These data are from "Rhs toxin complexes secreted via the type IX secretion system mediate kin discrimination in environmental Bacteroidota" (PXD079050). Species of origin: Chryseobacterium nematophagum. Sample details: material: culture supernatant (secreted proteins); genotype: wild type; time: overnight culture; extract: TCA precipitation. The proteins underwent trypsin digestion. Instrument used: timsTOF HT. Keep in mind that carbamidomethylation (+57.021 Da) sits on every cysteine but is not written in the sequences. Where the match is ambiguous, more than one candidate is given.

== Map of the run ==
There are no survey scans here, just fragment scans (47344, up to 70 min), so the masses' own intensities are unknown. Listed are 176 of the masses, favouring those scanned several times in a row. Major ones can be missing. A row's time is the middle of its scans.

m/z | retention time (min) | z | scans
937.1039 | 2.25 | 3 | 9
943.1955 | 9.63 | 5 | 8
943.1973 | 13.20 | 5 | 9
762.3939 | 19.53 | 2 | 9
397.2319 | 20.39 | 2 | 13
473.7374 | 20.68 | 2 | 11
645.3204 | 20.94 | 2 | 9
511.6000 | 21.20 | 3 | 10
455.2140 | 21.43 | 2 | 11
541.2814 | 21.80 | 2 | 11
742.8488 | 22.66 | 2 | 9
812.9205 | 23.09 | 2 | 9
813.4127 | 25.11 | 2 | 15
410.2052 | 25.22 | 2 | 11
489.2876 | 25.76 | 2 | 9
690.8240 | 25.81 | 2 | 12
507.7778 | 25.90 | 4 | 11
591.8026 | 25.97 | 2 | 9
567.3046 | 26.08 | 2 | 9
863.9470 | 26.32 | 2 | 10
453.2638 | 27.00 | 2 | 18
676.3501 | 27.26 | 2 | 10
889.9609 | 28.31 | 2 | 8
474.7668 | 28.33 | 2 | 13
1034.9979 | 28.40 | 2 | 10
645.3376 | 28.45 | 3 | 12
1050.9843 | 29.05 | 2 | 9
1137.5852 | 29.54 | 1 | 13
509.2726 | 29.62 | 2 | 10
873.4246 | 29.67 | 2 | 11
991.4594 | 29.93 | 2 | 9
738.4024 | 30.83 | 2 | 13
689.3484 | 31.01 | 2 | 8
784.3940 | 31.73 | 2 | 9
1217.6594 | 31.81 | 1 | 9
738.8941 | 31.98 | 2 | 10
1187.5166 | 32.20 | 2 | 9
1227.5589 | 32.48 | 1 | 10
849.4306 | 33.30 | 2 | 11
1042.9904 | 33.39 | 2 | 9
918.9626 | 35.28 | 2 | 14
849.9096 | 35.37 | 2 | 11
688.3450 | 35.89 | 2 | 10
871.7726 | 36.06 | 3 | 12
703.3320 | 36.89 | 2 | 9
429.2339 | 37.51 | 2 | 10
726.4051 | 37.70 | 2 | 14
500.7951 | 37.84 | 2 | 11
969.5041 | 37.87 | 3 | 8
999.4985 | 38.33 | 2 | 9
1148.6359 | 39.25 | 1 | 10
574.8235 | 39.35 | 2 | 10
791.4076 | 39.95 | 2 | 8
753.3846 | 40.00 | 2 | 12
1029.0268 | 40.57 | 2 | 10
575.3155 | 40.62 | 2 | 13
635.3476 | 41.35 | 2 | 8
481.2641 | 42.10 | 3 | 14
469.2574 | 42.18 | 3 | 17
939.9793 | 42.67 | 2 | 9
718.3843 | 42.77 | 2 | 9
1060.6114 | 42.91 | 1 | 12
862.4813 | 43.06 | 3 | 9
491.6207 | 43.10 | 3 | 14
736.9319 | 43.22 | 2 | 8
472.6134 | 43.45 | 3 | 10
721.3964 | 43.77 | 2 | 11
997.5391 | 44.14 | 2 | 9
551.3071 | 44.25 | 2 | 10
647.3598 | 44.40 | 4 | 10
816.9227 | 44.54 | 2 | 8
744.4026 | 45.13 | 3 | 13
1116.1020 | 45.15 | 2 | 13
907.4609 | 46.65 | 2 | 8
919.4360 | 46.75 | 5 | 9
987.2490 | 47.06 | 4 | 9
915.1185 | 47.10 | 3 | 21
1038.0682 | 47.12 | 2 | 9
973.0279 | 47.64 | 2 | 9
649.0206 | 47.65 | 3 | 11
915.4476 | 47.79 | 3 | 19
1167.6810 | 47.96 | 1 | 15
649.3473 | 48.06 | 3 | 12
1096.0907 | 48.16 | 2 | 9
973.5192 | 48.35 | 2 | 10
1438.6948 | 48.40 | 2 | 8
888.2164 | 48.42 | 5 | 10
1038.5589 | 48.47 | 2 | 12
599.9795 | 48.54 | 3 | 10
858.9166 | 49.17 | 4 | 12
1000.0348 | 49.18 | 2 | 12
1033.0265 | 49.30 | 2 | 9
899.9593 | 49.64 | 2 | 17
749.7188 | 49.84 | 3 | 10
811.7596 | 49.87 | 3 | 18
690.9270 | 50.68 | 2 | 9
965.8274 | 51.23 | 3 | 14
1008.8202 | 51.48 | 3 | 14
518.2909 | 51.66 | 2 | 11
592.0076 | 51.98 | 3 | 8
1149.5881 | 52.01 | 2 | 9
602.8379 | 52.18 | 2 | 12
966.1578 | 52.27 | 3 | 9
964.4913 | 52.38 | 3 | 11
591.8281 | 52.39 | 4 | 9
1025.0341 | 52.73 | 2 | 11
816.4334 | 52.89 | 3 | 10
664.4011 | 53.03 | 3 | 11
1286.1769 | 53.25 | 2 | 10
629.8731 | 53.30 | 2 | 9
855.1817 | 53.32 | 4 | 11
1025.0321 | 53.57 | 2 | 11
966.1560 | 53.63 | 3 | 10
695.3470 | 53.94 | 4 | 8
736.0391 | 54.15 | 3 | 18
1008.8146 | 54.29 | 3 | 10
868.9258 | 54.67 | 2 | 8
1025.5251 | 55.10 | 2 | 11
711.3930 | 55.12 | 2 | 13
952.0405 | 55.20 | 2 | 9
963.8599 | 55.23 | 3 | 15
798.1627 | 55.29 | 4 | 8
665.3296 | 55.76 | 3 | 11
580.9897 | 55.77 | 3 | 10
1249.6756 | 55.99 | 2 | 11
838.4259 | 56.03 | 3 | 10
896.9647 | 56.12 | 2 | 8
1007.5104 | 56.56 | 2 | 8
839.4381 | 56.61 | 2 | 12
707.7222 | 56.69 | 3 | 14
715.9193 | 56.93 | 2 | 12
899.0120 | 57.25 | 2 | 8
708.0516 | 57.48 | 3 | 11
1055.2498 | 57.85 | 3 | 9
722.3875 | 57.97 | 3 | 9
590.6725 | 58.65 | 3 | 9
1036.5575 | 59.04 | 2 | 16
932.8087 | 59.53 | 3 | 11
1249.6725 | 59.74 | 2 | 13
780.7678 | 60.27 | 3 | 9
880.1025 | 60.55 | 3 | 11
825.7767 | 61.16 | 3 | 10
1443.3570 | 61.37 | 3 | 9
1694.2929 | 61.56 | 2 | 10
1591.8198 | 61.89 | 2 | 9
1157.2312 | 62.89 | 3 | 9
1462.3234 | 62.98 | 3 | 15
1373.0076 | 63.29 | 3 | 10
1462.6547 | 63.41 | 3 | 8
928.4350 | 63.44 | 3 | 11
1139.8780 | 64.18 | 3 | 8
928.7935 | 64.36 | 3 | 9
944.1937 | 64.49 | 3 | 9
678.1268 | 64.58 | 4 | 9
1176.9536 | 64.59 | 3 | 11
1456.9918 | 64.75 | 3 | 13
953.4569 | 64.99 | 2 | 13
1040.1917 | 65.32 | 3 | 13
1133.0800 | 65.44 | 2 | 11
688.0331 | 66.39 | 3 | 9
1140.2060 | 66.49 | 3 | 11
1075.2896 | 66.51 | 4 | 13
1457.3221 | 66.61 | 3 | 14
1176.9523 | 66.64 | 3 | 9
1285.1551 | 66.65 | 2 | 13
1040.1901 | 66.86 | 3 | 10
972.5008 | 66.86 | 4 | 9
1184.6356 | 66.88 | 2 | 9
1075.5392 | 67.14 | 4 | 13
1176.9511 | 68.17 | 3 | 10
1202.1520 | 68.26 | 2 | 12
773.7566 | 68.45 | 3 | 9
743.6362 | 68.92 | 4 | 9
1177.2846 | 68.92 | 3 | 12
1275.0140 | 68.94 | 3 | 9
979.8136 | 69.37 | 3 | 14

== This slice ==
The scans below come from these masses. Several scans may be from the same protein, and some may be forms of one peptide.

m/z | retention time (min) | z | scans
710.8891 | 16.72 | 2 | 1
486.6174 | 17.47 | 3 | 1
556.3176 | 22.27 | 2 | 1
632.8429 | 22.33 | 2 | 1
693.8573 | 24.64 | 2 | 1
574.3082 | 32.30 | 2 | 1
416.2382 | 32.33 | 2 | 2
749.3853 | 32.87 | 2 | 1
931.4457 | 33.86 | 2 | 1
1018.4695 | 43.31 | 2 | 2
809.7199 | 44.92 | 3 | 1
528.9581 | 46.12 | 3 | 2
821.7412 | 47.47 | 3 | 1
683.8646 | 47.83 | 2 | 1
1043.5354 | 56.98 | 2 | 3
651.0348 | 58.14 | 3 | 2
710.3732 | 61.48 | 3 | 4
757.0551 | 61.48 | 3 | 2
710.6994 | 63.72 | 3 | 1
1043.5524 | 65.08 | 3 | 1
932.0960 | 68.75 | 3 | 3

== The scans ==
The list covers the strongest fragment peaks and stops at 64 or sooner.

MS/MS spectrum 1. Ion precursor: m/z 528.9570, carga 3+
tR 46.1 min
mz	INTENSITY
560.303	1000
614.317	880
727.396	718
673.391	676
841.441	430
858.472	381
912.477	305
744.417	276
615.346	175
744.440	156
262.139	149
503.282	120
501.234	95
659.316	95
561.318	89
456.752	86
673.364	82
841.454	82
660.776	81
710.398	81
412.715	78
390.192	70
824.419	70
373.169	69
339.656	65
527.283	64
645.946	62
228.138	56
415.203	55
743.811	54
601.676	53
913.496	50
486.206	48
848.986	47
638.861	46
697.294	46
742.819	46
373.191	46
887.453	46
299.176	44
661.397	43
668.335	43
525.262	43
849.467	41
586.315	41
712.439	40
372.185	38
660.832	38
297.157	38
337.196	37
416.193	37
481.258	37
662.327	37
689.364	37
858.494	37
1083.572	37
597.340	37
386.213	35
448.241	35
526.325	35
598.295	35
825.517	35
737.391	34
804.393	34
Rank 1: KAADDILNALGIQDK
Match confidence: 99%
Peaks accounted for: 262.14: y2; 337.20: y6^2; 372.19: y3-18; 373.17: y3-17; 390.19: y3; 412.72: b8-17^2; 501.23: b5; 503.28: y4; 560.30: y5; 586.32: a6; 614.32: b6; 673.39: y6; 727.40: b7; 744.42: y7; 824.42: b8-17; 841.44: b8; 858.47: y8; 912.48: b9

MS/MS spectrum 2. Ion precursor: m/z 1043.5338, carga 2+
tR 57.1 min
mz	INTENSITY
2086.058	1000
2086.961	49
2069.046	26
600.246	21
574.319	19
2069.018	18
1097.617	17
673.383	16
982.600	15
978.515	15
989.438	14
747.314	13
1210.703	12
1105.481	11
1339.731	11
Rank 1: MPNQEFEIDPIVVQALDK
Match confidence: 90%
Peaks accounted for: 574.32: y5; 600.25: b5; 673.38: y6; 747.31: b6; 982.60: y9; 989.44: b8; 1097.62: y10; 1210.70: y11; 1339.73: y12; 2086.06: precursor

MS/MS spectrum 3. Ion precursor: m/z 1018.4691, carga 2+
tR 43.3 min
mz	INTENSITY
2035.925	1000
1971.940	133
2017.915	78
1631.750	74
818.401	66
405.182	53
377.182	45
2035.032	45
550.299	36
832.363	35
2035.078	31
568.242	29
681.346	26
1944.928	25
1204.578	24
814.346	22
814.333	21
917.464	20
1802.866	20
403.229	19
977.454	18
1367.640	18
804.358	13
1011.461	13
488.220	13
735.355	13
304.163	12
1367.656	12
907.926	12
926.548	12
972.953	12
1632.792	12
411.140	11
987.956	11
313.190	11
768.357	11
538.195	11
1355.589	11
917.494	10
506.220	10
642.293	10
Rank 1: M[Oxidation]SGIYTYGETVHMFVER
Match confidence: 99%
Peaks accounted for: 304.16: y2; 377.18: a4; 403.23: y3; 405.18: b4; 550.30: y4; 568.24: b5; 681.35: y5; 768.36: b7-64; 804.36: a7; 814.35: b7-18; 818.40: y6; 832.36: b7; 917.46: y7; 1204.58: y10; 1355.59: b12; 1367.64: y11; 1631.75: y13; 2035.93: precursor

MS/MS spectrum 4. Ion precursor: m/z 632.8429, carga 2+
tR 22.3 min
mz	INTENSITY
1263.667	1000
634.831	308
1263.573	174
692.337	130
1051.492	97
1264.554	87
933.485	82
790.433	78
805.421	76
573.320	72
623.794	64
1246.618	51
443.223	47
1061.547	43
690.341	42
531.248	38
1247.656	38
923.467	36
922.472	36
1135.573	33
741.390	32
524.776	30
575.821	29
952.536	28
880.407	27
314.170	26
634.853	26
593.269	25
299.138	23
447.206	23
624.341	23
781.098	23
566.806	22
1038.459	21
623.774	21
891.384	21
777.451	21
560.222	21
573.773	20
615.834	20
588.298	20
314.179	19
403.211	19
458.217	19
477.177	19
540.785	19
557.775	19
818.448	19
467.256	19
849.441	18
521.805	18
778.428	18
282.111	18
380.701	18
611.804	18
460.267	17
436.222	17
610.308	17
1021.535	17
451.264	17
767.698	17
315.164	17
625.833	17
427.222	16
Rank 1: DRASYVLQQGK
Match confidence: 60%
Peaks accounted for: 315.16: y3-17; 403.21: b7^2; 443.22: y4-17; 566.81: y10-17^2; 593.27: b5; 692.34: b6; 805.42: b7; 818.45: y7-17; 933.49: b8; 1061.55: b9

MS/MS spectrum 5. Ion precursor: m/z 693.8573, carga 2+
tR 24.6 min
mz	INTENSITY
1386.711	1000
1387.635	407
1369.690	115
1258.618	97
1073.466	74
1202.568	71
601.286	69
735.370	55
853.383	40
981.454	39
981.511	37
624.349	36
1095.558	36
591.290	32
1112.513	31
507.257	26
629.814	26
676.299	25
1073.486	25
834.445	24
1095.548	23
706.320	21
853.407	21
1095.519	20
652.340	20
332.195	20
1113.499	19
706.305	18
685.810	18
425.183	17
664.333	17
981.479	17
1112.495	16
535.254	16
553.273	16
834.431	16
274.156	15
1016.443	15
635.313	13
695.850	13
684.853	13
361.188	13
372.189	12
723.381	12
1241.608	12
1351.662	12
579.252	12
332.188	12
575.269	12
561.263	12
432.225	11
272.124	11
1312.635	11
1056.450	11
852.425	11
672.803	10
Rank 1: KYNFVAEEMKK
Match confidence: 99%
Peaks accounted for: 274.16: b2-18; 553.27: b4; 624.35: a5; 629.81: y10^2; 635.31: b5-17; 652.34: b5; 664.33: y5; 684.85: precursor-18^2; 723.38: b6; 735.37: y6; 834.43: b7-18; 834.45: y7; 852.43: b7; 981.48: b8; 981.51: y8; 1095.55: y9; 1112.51: b9; 1241.61: y10-17; 1258.62: y10; 1386.71: precursor

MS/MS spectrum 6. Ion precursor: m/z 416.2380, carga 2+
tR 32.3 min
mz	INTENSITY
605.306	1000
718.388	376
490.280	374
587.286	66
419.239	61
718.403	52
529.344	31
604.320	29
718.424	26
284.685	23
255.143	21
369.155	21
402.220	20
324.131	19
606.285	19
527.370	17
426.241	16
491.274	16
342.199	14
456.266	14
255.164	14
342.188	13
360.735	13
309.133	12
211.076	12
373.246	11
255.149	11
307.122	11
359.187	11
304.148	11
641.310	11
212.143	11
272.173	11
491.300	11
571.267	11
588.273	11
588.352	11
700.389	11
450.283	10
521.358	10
Rank 1: IIDAFPR
Match confidence: 99%
Peaks accounted for: 255.14: y2-17; 272.17: y2; 342.20: b3; 402.22: y3-17; 419.24: y3; 490.28: y4; 587.29: y5-18; 588.27: y5-17; 605.31: y5; 700.39: y6-18; 718.39: y6

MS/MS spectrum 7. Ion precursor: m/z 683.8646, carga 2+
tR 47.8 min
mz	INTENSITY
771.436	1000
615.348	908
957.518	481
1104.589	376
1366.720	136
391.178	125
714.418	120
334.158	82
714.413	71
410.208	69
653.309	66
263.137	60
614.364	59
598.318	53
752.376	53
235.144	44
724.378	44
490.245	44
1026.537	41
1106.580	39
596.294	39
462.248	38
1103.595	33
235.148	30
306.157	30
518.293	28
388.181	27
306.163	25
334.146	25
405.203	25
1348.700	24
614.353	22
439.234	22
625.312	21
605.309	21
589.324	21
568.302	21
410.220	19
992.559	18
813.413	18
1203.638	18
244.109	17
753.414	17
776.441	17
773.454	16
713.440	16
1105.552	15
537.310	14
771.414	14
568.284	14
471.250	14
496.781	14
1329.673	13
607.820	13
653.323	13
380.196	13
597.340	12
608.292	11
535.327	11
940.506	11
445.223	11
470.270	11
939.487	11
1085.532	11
Rank 1: no peptide assigned
Seems to contain ions of: YVFWGVPITQR [z=2] - 263.14: b2; 410.21: b3; 614.36: y5; 653.31: b5; 752.38: b6; 1103.60: y9

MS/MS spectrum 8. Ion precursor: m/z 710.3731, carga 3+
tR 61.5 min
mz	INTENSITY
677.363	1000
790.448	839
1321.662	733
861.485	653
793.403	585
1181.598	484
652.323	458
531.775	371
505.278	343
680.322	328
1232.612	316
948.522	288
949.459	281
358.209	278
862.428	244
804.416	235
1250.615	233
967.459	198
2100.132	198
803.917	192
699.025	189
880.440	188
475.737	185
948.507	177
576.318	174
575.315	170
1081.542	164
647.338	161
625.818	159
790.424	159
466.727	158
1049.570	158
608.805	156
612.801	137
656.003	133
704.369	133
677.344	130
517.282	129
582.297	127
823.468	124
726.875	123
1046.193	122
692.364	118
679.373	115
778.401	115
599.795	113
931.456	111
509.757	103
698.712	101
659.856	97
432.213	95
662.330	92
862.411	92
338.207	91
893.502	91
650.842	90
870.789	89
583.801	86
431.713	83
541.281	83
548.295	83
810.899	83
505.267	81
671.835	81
Rank 1: SAHPMGVLSSLTSALTAFNPK
Match confidence: 99%
Peaks accounted for: 358.21: y3; 431.71: b9-18^2; 505.28: y4; 531.78: b11-18^2; 576.32: y5; 582.30: b12-18^2; 625.82: b13-18^2; 652.32: a7; 659.86: y13-18^2; 677.36: y6; 680.32: b7; 704.37: precursor-18^3; 726.88: b15^2; 790.45: y7; 793.40: b8; 803.92: b17-18^2; 804.42: b17-18^2 M+1; 861.49: y8; 862.43: b9-18; 880.44: b9; 948.52: y9; 949.46: b10-18; 967.46: b10; 1049.57: y10; 1181.60: b12; 1250.62: b13-18; 1321.66: b14-18

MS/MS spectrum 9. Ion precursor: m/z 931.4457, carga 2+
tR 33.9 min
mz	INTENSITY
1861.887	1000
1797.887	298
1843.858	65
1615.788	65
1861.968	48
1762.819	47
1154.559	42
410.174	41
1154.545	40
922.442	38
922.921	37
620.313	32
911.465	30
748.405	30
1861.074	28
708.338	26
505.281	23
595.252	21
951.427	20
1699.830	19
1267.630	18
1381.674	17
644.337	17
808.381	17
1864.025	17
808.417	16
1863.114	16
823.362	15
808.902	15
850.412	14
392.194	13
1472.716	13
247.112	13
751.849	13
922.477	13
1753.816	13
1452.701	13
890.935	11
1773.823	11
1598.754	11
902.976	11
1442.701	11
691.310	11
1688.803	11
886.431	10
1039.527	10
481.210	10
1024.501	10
Rank 1: VM[Oxidation]YANIDQYKDLNMK
Match confidence: 99%
Peaks accounted for: 247.11: b2; 392.19: y3; 410.17: b3; 481.21: b4; 505.28: y4; 595.25: b5; 620.31: y5; 644.34: b6-64; 691.31: b6-17; 708.34: b6; 748.41: y6; 808.38: y13^2; 823.36: b7; 911.47: y7; 922.44: precursor-18^2; 922.92: precursor-17^2; 951.43: b8; 1039.53: y8; 1154.55: y9; 1267.63: y10; 1381.67: y11; 1452.70: y12; 1598.75: y13-17; 1615.79: y13; 1762.82: y14; 1861.89: precursor

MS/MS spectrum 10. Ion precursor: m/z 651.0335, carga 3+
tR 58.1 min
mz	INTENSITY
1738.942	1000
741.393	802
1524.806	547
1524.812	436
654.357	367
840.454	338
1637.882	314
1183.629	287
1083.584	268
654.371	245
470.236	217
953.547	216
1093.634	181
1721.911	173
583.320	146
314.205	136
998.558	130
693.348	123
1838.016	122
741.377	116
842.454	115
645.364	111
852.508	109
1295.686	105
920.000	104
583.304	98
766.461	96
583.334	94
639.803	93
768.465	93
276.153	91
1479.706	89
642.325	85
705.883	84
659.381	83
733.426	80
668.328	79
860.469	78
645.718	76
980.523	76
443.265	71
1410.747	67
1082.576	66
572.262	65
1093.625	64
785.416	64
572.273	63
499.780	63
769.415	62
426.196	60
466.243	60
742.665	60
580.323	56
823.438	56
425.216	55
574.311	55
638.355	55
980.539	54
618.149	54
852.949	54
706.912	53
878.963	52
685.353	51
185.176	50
Rank 1: IVTLNGGITEIVSALGHEK
Match confidence: 99%
Peaks accounted for: 276.15: y2; 314.21: b3; 470.24: y4; 583.32: y5; 638.36: b7-17; 645.36: precursor-17^3; 654.36: y6; 705.88: y14^2; 741.39: y7; 768.47: b8; 823.44: y8-17; 840.45: y8; 953.55: y9; 980.54: b10-18; 998.56: b10; 1082.58: y10; 1093.63: b11-18; 1183.63: y11; 1410.75: y14; 1524.81: y15; 1637.88: y16; 1721.91: y17-17; 1738.94: y17; 1838.02: y18

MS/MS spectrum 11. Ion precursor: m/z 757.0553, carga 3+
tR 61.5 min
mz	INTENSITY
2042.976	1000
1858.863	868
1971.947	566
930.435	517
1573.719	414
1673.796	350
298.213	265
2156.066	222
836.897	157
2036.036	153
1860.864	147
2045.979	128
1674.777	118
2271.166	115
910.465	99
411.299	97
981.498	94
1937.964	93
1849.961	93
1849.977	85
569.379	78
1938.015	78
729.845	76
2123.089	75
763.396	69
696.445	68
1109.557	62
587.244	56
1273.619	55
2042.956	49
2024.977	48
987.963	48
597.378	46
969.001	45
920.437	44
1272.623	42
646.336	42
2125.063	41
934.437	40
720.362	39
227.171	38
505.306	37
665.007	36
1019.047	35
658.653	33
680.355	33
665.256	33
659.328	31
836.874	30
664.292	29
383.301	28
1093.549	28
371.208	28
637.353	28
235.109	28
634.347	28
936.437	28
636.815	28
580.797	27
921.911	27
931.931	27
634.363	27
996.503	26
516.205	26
Rank 1: ILALWVDDAYQAFEETTKR
Match confidence: 99%
Peaks accounted for: 227.17: b2; 235.11: internal AY; 298.21: b3; 371.21: internal ALW; 383.30: a4; 411.30: b4; 505.31: y4; 569.38: a5; 597.38: b5; 634.35: y5; 636.82: y10^2; 696.45: b6; 729.85: y12^2; 763.40: y6; 836.90: y14^2; 910.47: y7; 981.50: y8; 1109.56: y9; 1272.62: y10; 1273.62: y10 M+1; 1573.72: y13; 1858.86: y15; 1971.95: y16; 2024.98: y17-18; 2042.98: y17; 2156.07: y18

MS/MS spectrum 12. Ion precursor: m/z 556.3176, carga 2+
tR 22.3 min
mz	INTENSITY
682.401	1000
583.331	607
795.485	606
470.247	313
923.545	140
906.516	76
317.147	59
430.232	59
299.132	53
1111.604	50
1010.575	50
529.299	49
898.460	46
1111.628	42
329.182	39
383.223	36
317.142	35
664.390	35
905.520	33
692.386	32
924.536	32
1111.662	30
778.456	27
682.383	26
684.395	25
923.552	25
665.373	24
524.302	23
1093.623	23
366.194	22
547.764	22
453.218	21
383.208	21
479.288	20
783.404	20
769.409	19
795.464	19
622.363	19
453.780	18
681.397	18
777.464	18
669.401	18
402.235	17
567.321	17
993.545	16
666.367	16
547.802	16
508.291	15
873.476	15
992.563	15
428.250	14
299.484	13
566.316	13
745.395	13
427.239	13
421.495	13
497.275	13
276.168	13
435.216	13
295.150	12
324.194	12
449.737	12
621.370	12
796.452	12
Rank 1: TSQIVISAHR
Match confidence: 99%
Peaks accounted for: 295.15: y2-17; 317.15: b3; 329.18: internal SQI; 402.24: a4; 428.25: internal SQIV; 430.23: b4; 453.22: y4-17; 470.25: y4; 497.28: y9-17^2; 529.30: b5; 547.80: precursor-17^2; 583.33: y5; 664.39: y6-18; 665.37: y6-17; 682.40: y6; 778.46: y7-17; 795.49: y7; 906.52: y8-17; 923.55: y8; 992.56: y9-18; 993.55: y9-17; 1010.58: y9; 1111.63: precursor

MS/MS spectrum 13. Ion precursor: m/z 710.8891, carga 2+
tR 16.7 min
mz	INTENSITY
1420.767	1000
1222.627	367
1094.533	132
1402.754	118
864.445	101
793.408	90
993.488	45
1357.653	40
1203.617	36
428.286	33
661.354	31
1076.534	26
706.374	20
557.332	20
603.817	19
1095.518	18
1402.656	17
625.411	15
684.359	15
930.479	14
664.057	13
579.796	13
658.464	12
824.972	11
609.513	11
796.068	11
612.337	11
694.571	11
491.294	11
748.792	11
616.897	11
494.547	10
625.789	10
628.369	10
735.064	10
Rank 1: VVKTEASSQSGTVK
Match confidence: 99%
Peaks accounted for: 428.29: b4; 557.33: b5; 628.37: b6; 661.35: y13^2; 706.37: y7; 793.41: y8; 864.45: y9; 993.49: y10; 1076.53: y11-18; 1094.53: y11; 1222.63: y12; 1420.77: precursor

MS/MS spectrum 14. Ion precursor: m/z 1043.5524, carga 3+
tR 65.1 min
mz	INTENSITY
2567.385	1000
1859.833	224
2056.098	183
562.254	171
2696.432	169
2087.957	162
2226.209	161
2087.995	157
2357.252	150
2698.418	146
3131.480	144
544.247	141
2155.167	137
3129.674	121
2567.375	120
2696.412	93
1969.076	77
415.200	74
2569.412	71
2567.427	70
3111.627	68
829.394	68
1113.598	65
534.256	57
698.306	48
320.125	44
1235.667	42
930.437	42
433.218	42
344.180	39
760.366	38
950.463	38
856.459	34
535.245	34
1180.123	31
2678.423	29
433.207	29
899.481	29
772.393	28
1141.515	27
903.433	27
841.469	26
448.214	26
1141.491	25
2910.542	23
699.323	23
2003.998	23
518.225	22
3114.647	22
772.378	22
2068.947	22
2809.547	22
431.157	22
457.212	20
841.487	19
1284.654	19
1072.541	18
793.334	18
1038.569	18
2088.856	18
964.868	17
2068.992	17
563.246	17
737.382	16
Rank 1: SMTIEPIMAVSPTLILASEKDINPELMGK
Match confidence: 90%
Peaks accounted for: 320.13: b3; 344.18: internal TIE; 415.20: b4-18; 433.21: b4; 534.26: a5; 544.25: b5-18; 562.25: b5; 772.39: b7; 903.43: b8; 1113.60: y21^2; 1235.67: y23^2; 1969.08: y18; 2056.10: y19; 2155.17: y20; 2226.21: y21; 2357.25: y22; 2567.39: y24; 2678.42: y25-18; 2696.43: y25; 2910.54: y27
Another precursor seems to contribute: LNPASNYSVSEQVYSTGDR [z=2] - 448.21: y4; 535.25: y5; 760.37: b7; 1141.52: y10; 1859.83: y17

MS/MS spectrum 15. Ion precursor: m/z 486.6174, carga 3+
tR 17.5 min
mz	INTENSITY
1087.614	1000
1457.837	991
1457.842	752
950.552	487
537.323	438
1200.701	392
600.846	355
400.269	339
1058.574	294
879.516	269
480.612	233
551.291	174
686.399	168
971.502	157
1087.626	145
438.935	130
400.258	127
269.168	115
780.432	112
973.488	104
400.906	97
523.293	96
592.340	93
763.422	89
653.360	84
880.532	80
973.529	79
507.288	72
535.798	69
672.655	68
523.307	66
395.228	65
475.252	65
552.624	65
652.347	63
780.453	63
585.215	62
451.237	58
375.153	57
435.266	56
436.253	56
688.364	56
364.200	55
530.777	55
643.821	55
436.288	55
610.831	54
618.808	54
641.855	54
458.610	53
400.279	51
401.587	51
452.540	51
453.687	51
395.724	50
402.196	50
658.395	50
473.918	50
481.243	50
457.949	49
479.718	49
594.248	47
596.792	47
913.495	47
Rank 1: SGIIHAVKDHPKR
Match confidence: 99%
Peaks accounted for: 269.17: y4^2; 395.23: b8-17^2; 400.27: y3; 400.91: y10^3; 480.61: precursor-18^3; 535.80: y9-17^2; 537.32: y4; 592.34: y10-17^2; 600.85: y10^2; 652.35: y5; 763.42: y6-17; 780.45: y6; 879.52: y7; 950.55: y8; 1058.57: b10; 1087.61: y9; 1200.70: y10; 1457.84: precursor

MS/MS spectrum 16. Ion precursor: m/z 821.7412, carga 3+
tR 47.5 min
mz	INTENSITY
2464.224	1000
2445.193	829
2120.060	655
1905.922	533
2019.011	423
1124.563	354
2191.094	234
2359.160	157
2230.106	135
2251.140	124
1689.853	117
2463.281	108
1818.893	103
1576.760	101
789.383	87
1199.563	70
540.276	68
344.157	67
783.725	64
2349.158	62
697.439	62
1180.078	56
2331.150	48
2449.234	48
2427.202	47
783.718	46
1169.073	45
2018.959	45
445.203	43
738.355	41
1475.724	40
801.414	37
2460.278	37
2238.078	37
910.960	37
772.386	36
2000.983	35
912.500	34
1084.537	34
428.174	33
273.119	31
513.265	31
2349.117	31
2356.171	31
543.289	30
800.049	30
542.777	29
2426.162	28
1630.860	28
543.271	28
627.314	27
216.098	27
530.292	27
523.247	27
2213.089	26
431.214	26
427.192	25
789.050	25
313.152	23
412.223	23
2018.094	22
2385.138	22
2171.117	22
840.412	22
Rank 1: NTGATLSEITYLDGDKGELFYR
Match confidence: 99%
Peaks accounted for: 216.10: b2; 273.12: b3; 344.16: b4; 427.19: b5-18; 428.17: b5-17; 431.21: internal TLSE; 445.20: b5; 540.28: b6-18; 542.78: y9^2; 627.31: b7-18; 738.36: y12^2; 783.73: y21^3; 840.41: b16^2; 912.50: y7; 1084.54: y9; 1124.56: y20^2; 1199.56: y10; 1475.72: y12; 1576.76: y13; 1689.85: y14; 1818.89: y15; 1905.92: y16; 2000.98: y17-18; 2019.01: y17; 2120.06: y18; 2191.09: y19; 2230.11: y20-18; 2331.15: y21-18; 2349.16: y21

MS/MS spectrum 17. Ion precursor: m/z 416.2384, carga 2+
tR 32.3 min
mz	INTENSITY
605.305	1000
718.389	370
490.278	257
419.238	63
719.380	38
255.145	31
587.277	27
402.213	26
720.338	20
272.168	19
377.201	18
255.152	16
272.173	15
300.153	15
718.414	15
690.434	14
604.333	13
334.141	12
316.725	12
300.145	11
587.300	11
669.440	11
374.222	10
The same precursor as scan 6 and at about the same time. Recurring here: that scan's y2, y3, y4, y5 and y6.
Rank 1: IIDAFPR
Match confidence: 99%
Peaks accounted for: 255.15: y2-17; 272.17: y2; 300.15: internal IDA; 334.14: internal DAF; 402.21: y3-17; 419.24: y3; 490.28: y4; 587.30: y5-18; 605.31: y5; 718.39: y6

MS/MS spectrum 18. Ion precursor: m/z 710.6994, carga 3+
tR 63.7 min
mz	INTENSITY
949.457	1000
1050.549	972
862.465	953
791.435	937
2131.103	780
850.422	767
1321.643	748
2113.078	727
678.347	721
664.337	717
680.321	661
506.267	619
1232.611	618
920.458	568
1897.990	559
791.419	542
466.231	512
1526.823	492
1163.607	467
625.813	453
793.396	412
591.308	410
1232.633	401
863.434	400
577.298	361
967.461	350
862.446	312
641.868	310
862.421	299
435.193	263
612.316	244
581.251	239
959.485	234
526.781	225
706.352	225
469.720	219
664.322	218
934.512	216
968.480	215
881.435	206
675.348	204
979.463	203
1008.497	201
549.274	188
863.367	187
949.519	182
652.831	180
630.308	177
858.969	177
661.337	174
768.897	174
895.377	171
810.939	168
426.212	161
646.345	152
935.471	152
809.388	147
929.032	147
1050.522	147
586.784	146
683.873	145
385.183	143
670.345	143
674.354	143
Relative to scan 8, this peptide measures about 0.98 Da heavier. Recurring here: scan 8's b7, b8 and b10. Moved by the same mass: that scan's y4 to 506.27, y5 to 577.30, y6 to 678.35, y7 to 791.44, y8 to 862.47.
Rank 1: SAHPMGVLSSLTSALTAFN[Deamidated]PK
Match confidence: 95%
Peaks accounted for: 506.27: y4; 577.30: y5; 581.25: b6; 591.31: b12^2; 625.81: b13-18^2; 661.34: b14-18^2; 670.35: b14^2; 678.35: y6; 680.32: b7; 791.44: y7; 793.40: b8; 862.42: b9-18; 862.47: y8; 935.47: b19-17^2; 949.46: b10-18; 967.46: b10; 1050.55: y10; 1163.61: y11; 1232.63: y12-18; 1321.64: b14-18

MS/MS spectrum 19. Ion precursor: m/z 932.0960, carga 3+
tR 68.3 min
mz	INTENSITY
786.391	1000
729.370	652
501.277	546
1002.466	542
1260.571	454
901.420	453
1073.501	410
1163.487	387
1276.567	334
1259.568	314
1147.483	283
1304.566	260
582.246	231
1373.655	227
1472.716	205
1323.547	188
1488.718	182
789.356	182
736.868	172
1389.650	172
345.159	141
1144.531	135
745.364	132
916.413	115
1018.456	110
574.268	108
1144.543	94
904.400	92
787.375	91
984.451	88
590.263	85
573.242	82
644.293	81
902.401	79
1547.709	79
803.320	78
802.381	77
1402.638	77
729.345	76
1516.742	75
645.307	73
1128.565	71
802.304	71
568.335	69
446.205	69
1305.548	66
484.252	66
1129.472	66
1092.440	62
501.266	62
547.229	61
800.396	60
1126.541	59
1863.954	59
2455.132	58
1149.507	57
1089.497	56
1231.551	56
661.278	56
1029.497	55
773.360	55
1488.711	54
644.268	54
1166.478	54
Rank 1: GLTGGFGSHSVCGGFRAGSCGRSFGYR
Match confidence: 60%
Peaks accounted for: 789.36: b16^2; 901.42: b10; 984.45: y8-18; 1002.47: y8; 1089.50: y9; 1129.47: y10-17; 1373.66: y12
Another precursor seems to contribute: NMVTGAAQM[Oxidation]DGAILVCAATDGPMPQTR [z=3] - 345.16: b3; 501.28: y4; 574.27: b6; 645.31: b7; 729.37: y6; 773.36: b8; 786.39: y7; 1144.54: y11; 1163.49: b12; 1276.57: b13; 1389.65: b14; 1488.72: b15

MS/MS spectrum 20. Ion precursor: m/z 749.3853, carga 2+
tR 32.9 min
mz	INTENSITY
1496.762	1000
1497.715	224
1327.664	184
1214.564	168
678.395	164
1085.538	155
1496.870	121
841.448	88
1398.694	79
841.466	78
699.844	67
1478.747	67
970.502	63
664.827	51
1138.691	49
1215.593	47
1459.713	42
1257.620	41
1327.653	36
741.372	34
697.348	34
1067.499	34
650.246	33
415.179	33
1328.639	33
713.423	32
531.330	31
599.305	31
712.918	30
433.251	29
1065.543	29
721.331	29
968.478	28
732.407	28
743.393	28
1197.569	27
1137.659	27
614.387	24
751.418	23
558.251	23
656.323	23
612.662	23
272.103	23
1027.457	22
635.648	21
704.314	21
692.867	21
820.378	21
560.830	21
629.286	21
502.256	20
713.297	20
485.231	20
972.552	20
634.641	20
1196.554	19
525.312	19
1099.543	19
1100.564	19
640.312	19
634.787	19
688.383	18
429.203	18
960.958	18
Rank 1: VALEDEYFVERK
Match confidence: 99%
Peaks accounted for: 531.33: y4; 678.40: y5; 699.84: y11^2; 820.38: b7; 841.45: y6; 970.50: y7; 1067.50: y8-18; 1085.54: y8; 1196.55: y9-18; 1214.56: y9; 1327.65: y10; 1398.69: y11

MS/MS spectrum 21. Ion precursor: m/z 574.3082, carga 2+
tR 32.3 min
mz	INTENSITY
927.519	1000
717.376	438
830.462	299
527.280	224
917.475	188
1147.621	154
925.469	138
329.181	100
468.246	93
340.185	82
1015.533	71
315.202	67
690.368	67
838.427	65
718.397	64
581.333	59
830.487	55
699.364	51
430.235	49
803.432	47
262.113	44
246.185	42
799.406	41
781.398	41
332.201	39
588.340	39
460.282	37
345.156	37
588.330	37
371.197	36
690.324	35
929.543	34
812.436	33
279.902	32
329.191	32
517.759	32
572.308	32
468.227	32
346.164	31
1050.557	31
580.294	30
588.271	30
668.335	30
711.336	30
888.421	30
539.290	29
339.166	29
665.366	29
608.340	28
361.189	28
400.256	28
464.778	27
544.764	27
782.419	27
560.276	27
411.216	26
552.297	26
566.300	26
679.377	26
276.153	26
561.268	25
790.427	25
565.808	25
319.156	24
Rank 1: GYPIEQIAEK
Match confidence: 99%
Peaks accounted for: 276.15: y2; 329.18: y3-18; 340.19: internal PIE; 460.28: y4; 468.25: internal PIEQ; 560.28: b5; 581.33: internal PIEQI; 588.33: y5; 699.36: y6-18; 717.38: y6; 812.44: y7-18; 830.46: y7; 927.52: y8

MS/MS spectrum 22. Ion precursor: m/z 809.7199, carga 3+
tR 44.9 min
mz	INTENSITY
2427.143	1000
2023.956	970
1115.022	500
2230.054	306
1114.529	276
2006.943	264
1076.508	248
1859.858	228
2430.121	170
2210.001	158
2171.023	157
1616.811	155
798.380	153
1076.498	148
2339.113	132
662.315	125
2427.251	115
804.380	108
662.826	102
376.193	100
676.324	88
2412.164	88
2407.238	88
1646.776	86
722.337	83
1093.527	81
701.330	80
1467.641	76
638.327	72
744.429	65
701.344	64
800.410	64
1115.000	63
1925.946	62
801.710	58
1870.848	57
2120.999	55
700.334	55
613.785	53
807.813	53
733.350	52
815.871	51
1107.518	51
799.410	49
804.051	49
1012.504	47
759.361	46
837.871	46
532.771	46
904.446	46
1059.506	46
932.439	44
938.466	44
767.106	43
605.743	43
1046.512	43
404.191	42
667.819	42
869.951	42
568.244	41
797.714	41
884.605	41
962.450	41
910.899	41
Rank 1: AQGFPLNHGDNSLNYVENFYK
Match confidence: 90%
Peaks accounted for: 404.19: b4; 667.82: b13-17^2; 676.32: b13^2; 700.33: y5; 733.35: b14^2; 799.41: y6; 804.05: precursor-17^3; 804.38: precursor-17^3 M+1; 904.45: b9-18; 962.45: y7; 1059.51: b19^2; 1076.51: y8; 1114.53: y19^2; 1115.02: y19^2 M+1; 2006.94: y17-17; 2023.96: y17; 2171.02: y18; 2210.00: y19-18; 2339.11: y20-17; 2427.14: precursor

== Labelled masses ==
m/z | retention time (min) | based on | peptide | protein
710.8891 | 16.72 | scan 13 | VVKTEASSQSGTVK | YceI family protein (A0A3M7L9N3)
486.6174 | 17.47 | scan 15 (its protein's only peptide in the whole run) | SGIIHAVKDHPKR | Prephenate dehydrogenase (A0A3M7TIQ2) (rests on one peptide)
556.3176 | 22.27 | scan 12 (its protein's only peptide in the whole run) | TSQIVISAHR | Uncharacterized protein (A0A3M7TJP4) (rests on one peptide)
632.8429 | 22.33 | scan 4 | DRASYVLQQGK (uncertain) | hppD, if the peptide is right
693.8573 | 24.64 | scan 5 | KYNFVAEEMKK | Citrate synthase (A0A3M7LG39)
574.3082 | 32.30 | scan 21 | GYPIEQIAEK | Citrate synthase (A0A3M7LG39)
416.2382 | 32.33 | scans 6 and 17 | IIDAFPR | Citrate synthase (A0A3M7LG39)
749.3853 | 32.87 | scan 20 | VALEDEYFVERK | Citrate synthase (A0A3M7LG39)
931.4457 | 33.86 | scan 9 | VM[Oxidation]YANIDQYKDLNMK | Phospholipase (A0A3M7LAG9)
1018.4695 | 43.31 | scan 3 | M[Oxidation]SGIYTYGETVHMFVER | hppD
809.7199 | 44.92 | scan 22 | AQGFPLNHGDNSLNYVENFYK | Citrate synthase (A0A3M7LG39)
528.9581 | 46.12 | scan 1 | KAADDILNALGIQDK | Citrate synthase (A0A3M7LG39)
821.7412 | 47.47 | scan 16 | NTGATLSEITYLDGDKGELFYR | Citrate synthase (A0A3M7LG39)
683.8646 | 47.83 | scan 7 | unassigned | -
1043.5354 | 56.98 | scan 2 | MPNQEFEIDPIVVQALDK | Citrate synthase (A0A3M7LG39)
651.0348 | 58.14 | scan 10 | IVTLNGGITEIVSALGHEK | Hemin ABC transporter substrate-binding protein (A0A3M7L7H0)
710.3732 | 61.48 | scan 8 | SAHPMGVLSSLTSALTAFNPK | Citrate synthase (A0A3M7LG39)
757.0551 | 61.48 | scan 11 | ILALWVDDAYQAFEETTKR | hppD
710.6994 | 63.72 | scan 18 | SAHPMGVLSSLTSALTAFN[Deamidated]PK | Citrate synthase (A0A3M7LG39)
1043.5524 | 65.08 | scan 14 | SMTIEPIMAVSPTLILASEKDINPELMGK | Hemin ABC transporter substrate-binding protein (A0A3M7L7H0)
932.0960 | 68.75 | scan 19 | GLTGGFGSHSVCGGFRAGSCGRSFGYR (uncertain) | -

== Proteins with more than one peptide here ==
- Scans 1, 2, 5, 6, 8, 16, 17, 18, 20, 21 and 22: 9 peptides of Citrate synthase (D1632_04080, A0A3M7LG39). These scans cover residues 49-80, 110-148, 180-200, 205-222, 322-336 and 347-358 of its 428 residues.
- Scans 3 and 11: 2 peptides of 4-hydroxyphenylpyruvate dioxygenase (hppD, A0A3M7THX7). These scans cover residues 97-115 and 135-151 of its 376 residues. Scan 4 may belong here too.
- Scans 10 and 14: 2 peptides of Hemin ABC transporter substrate-binding protein (D1632_13135, A0A3M7L7H0). These scans cover residues 42-60 and 87-115 of its 292 residues.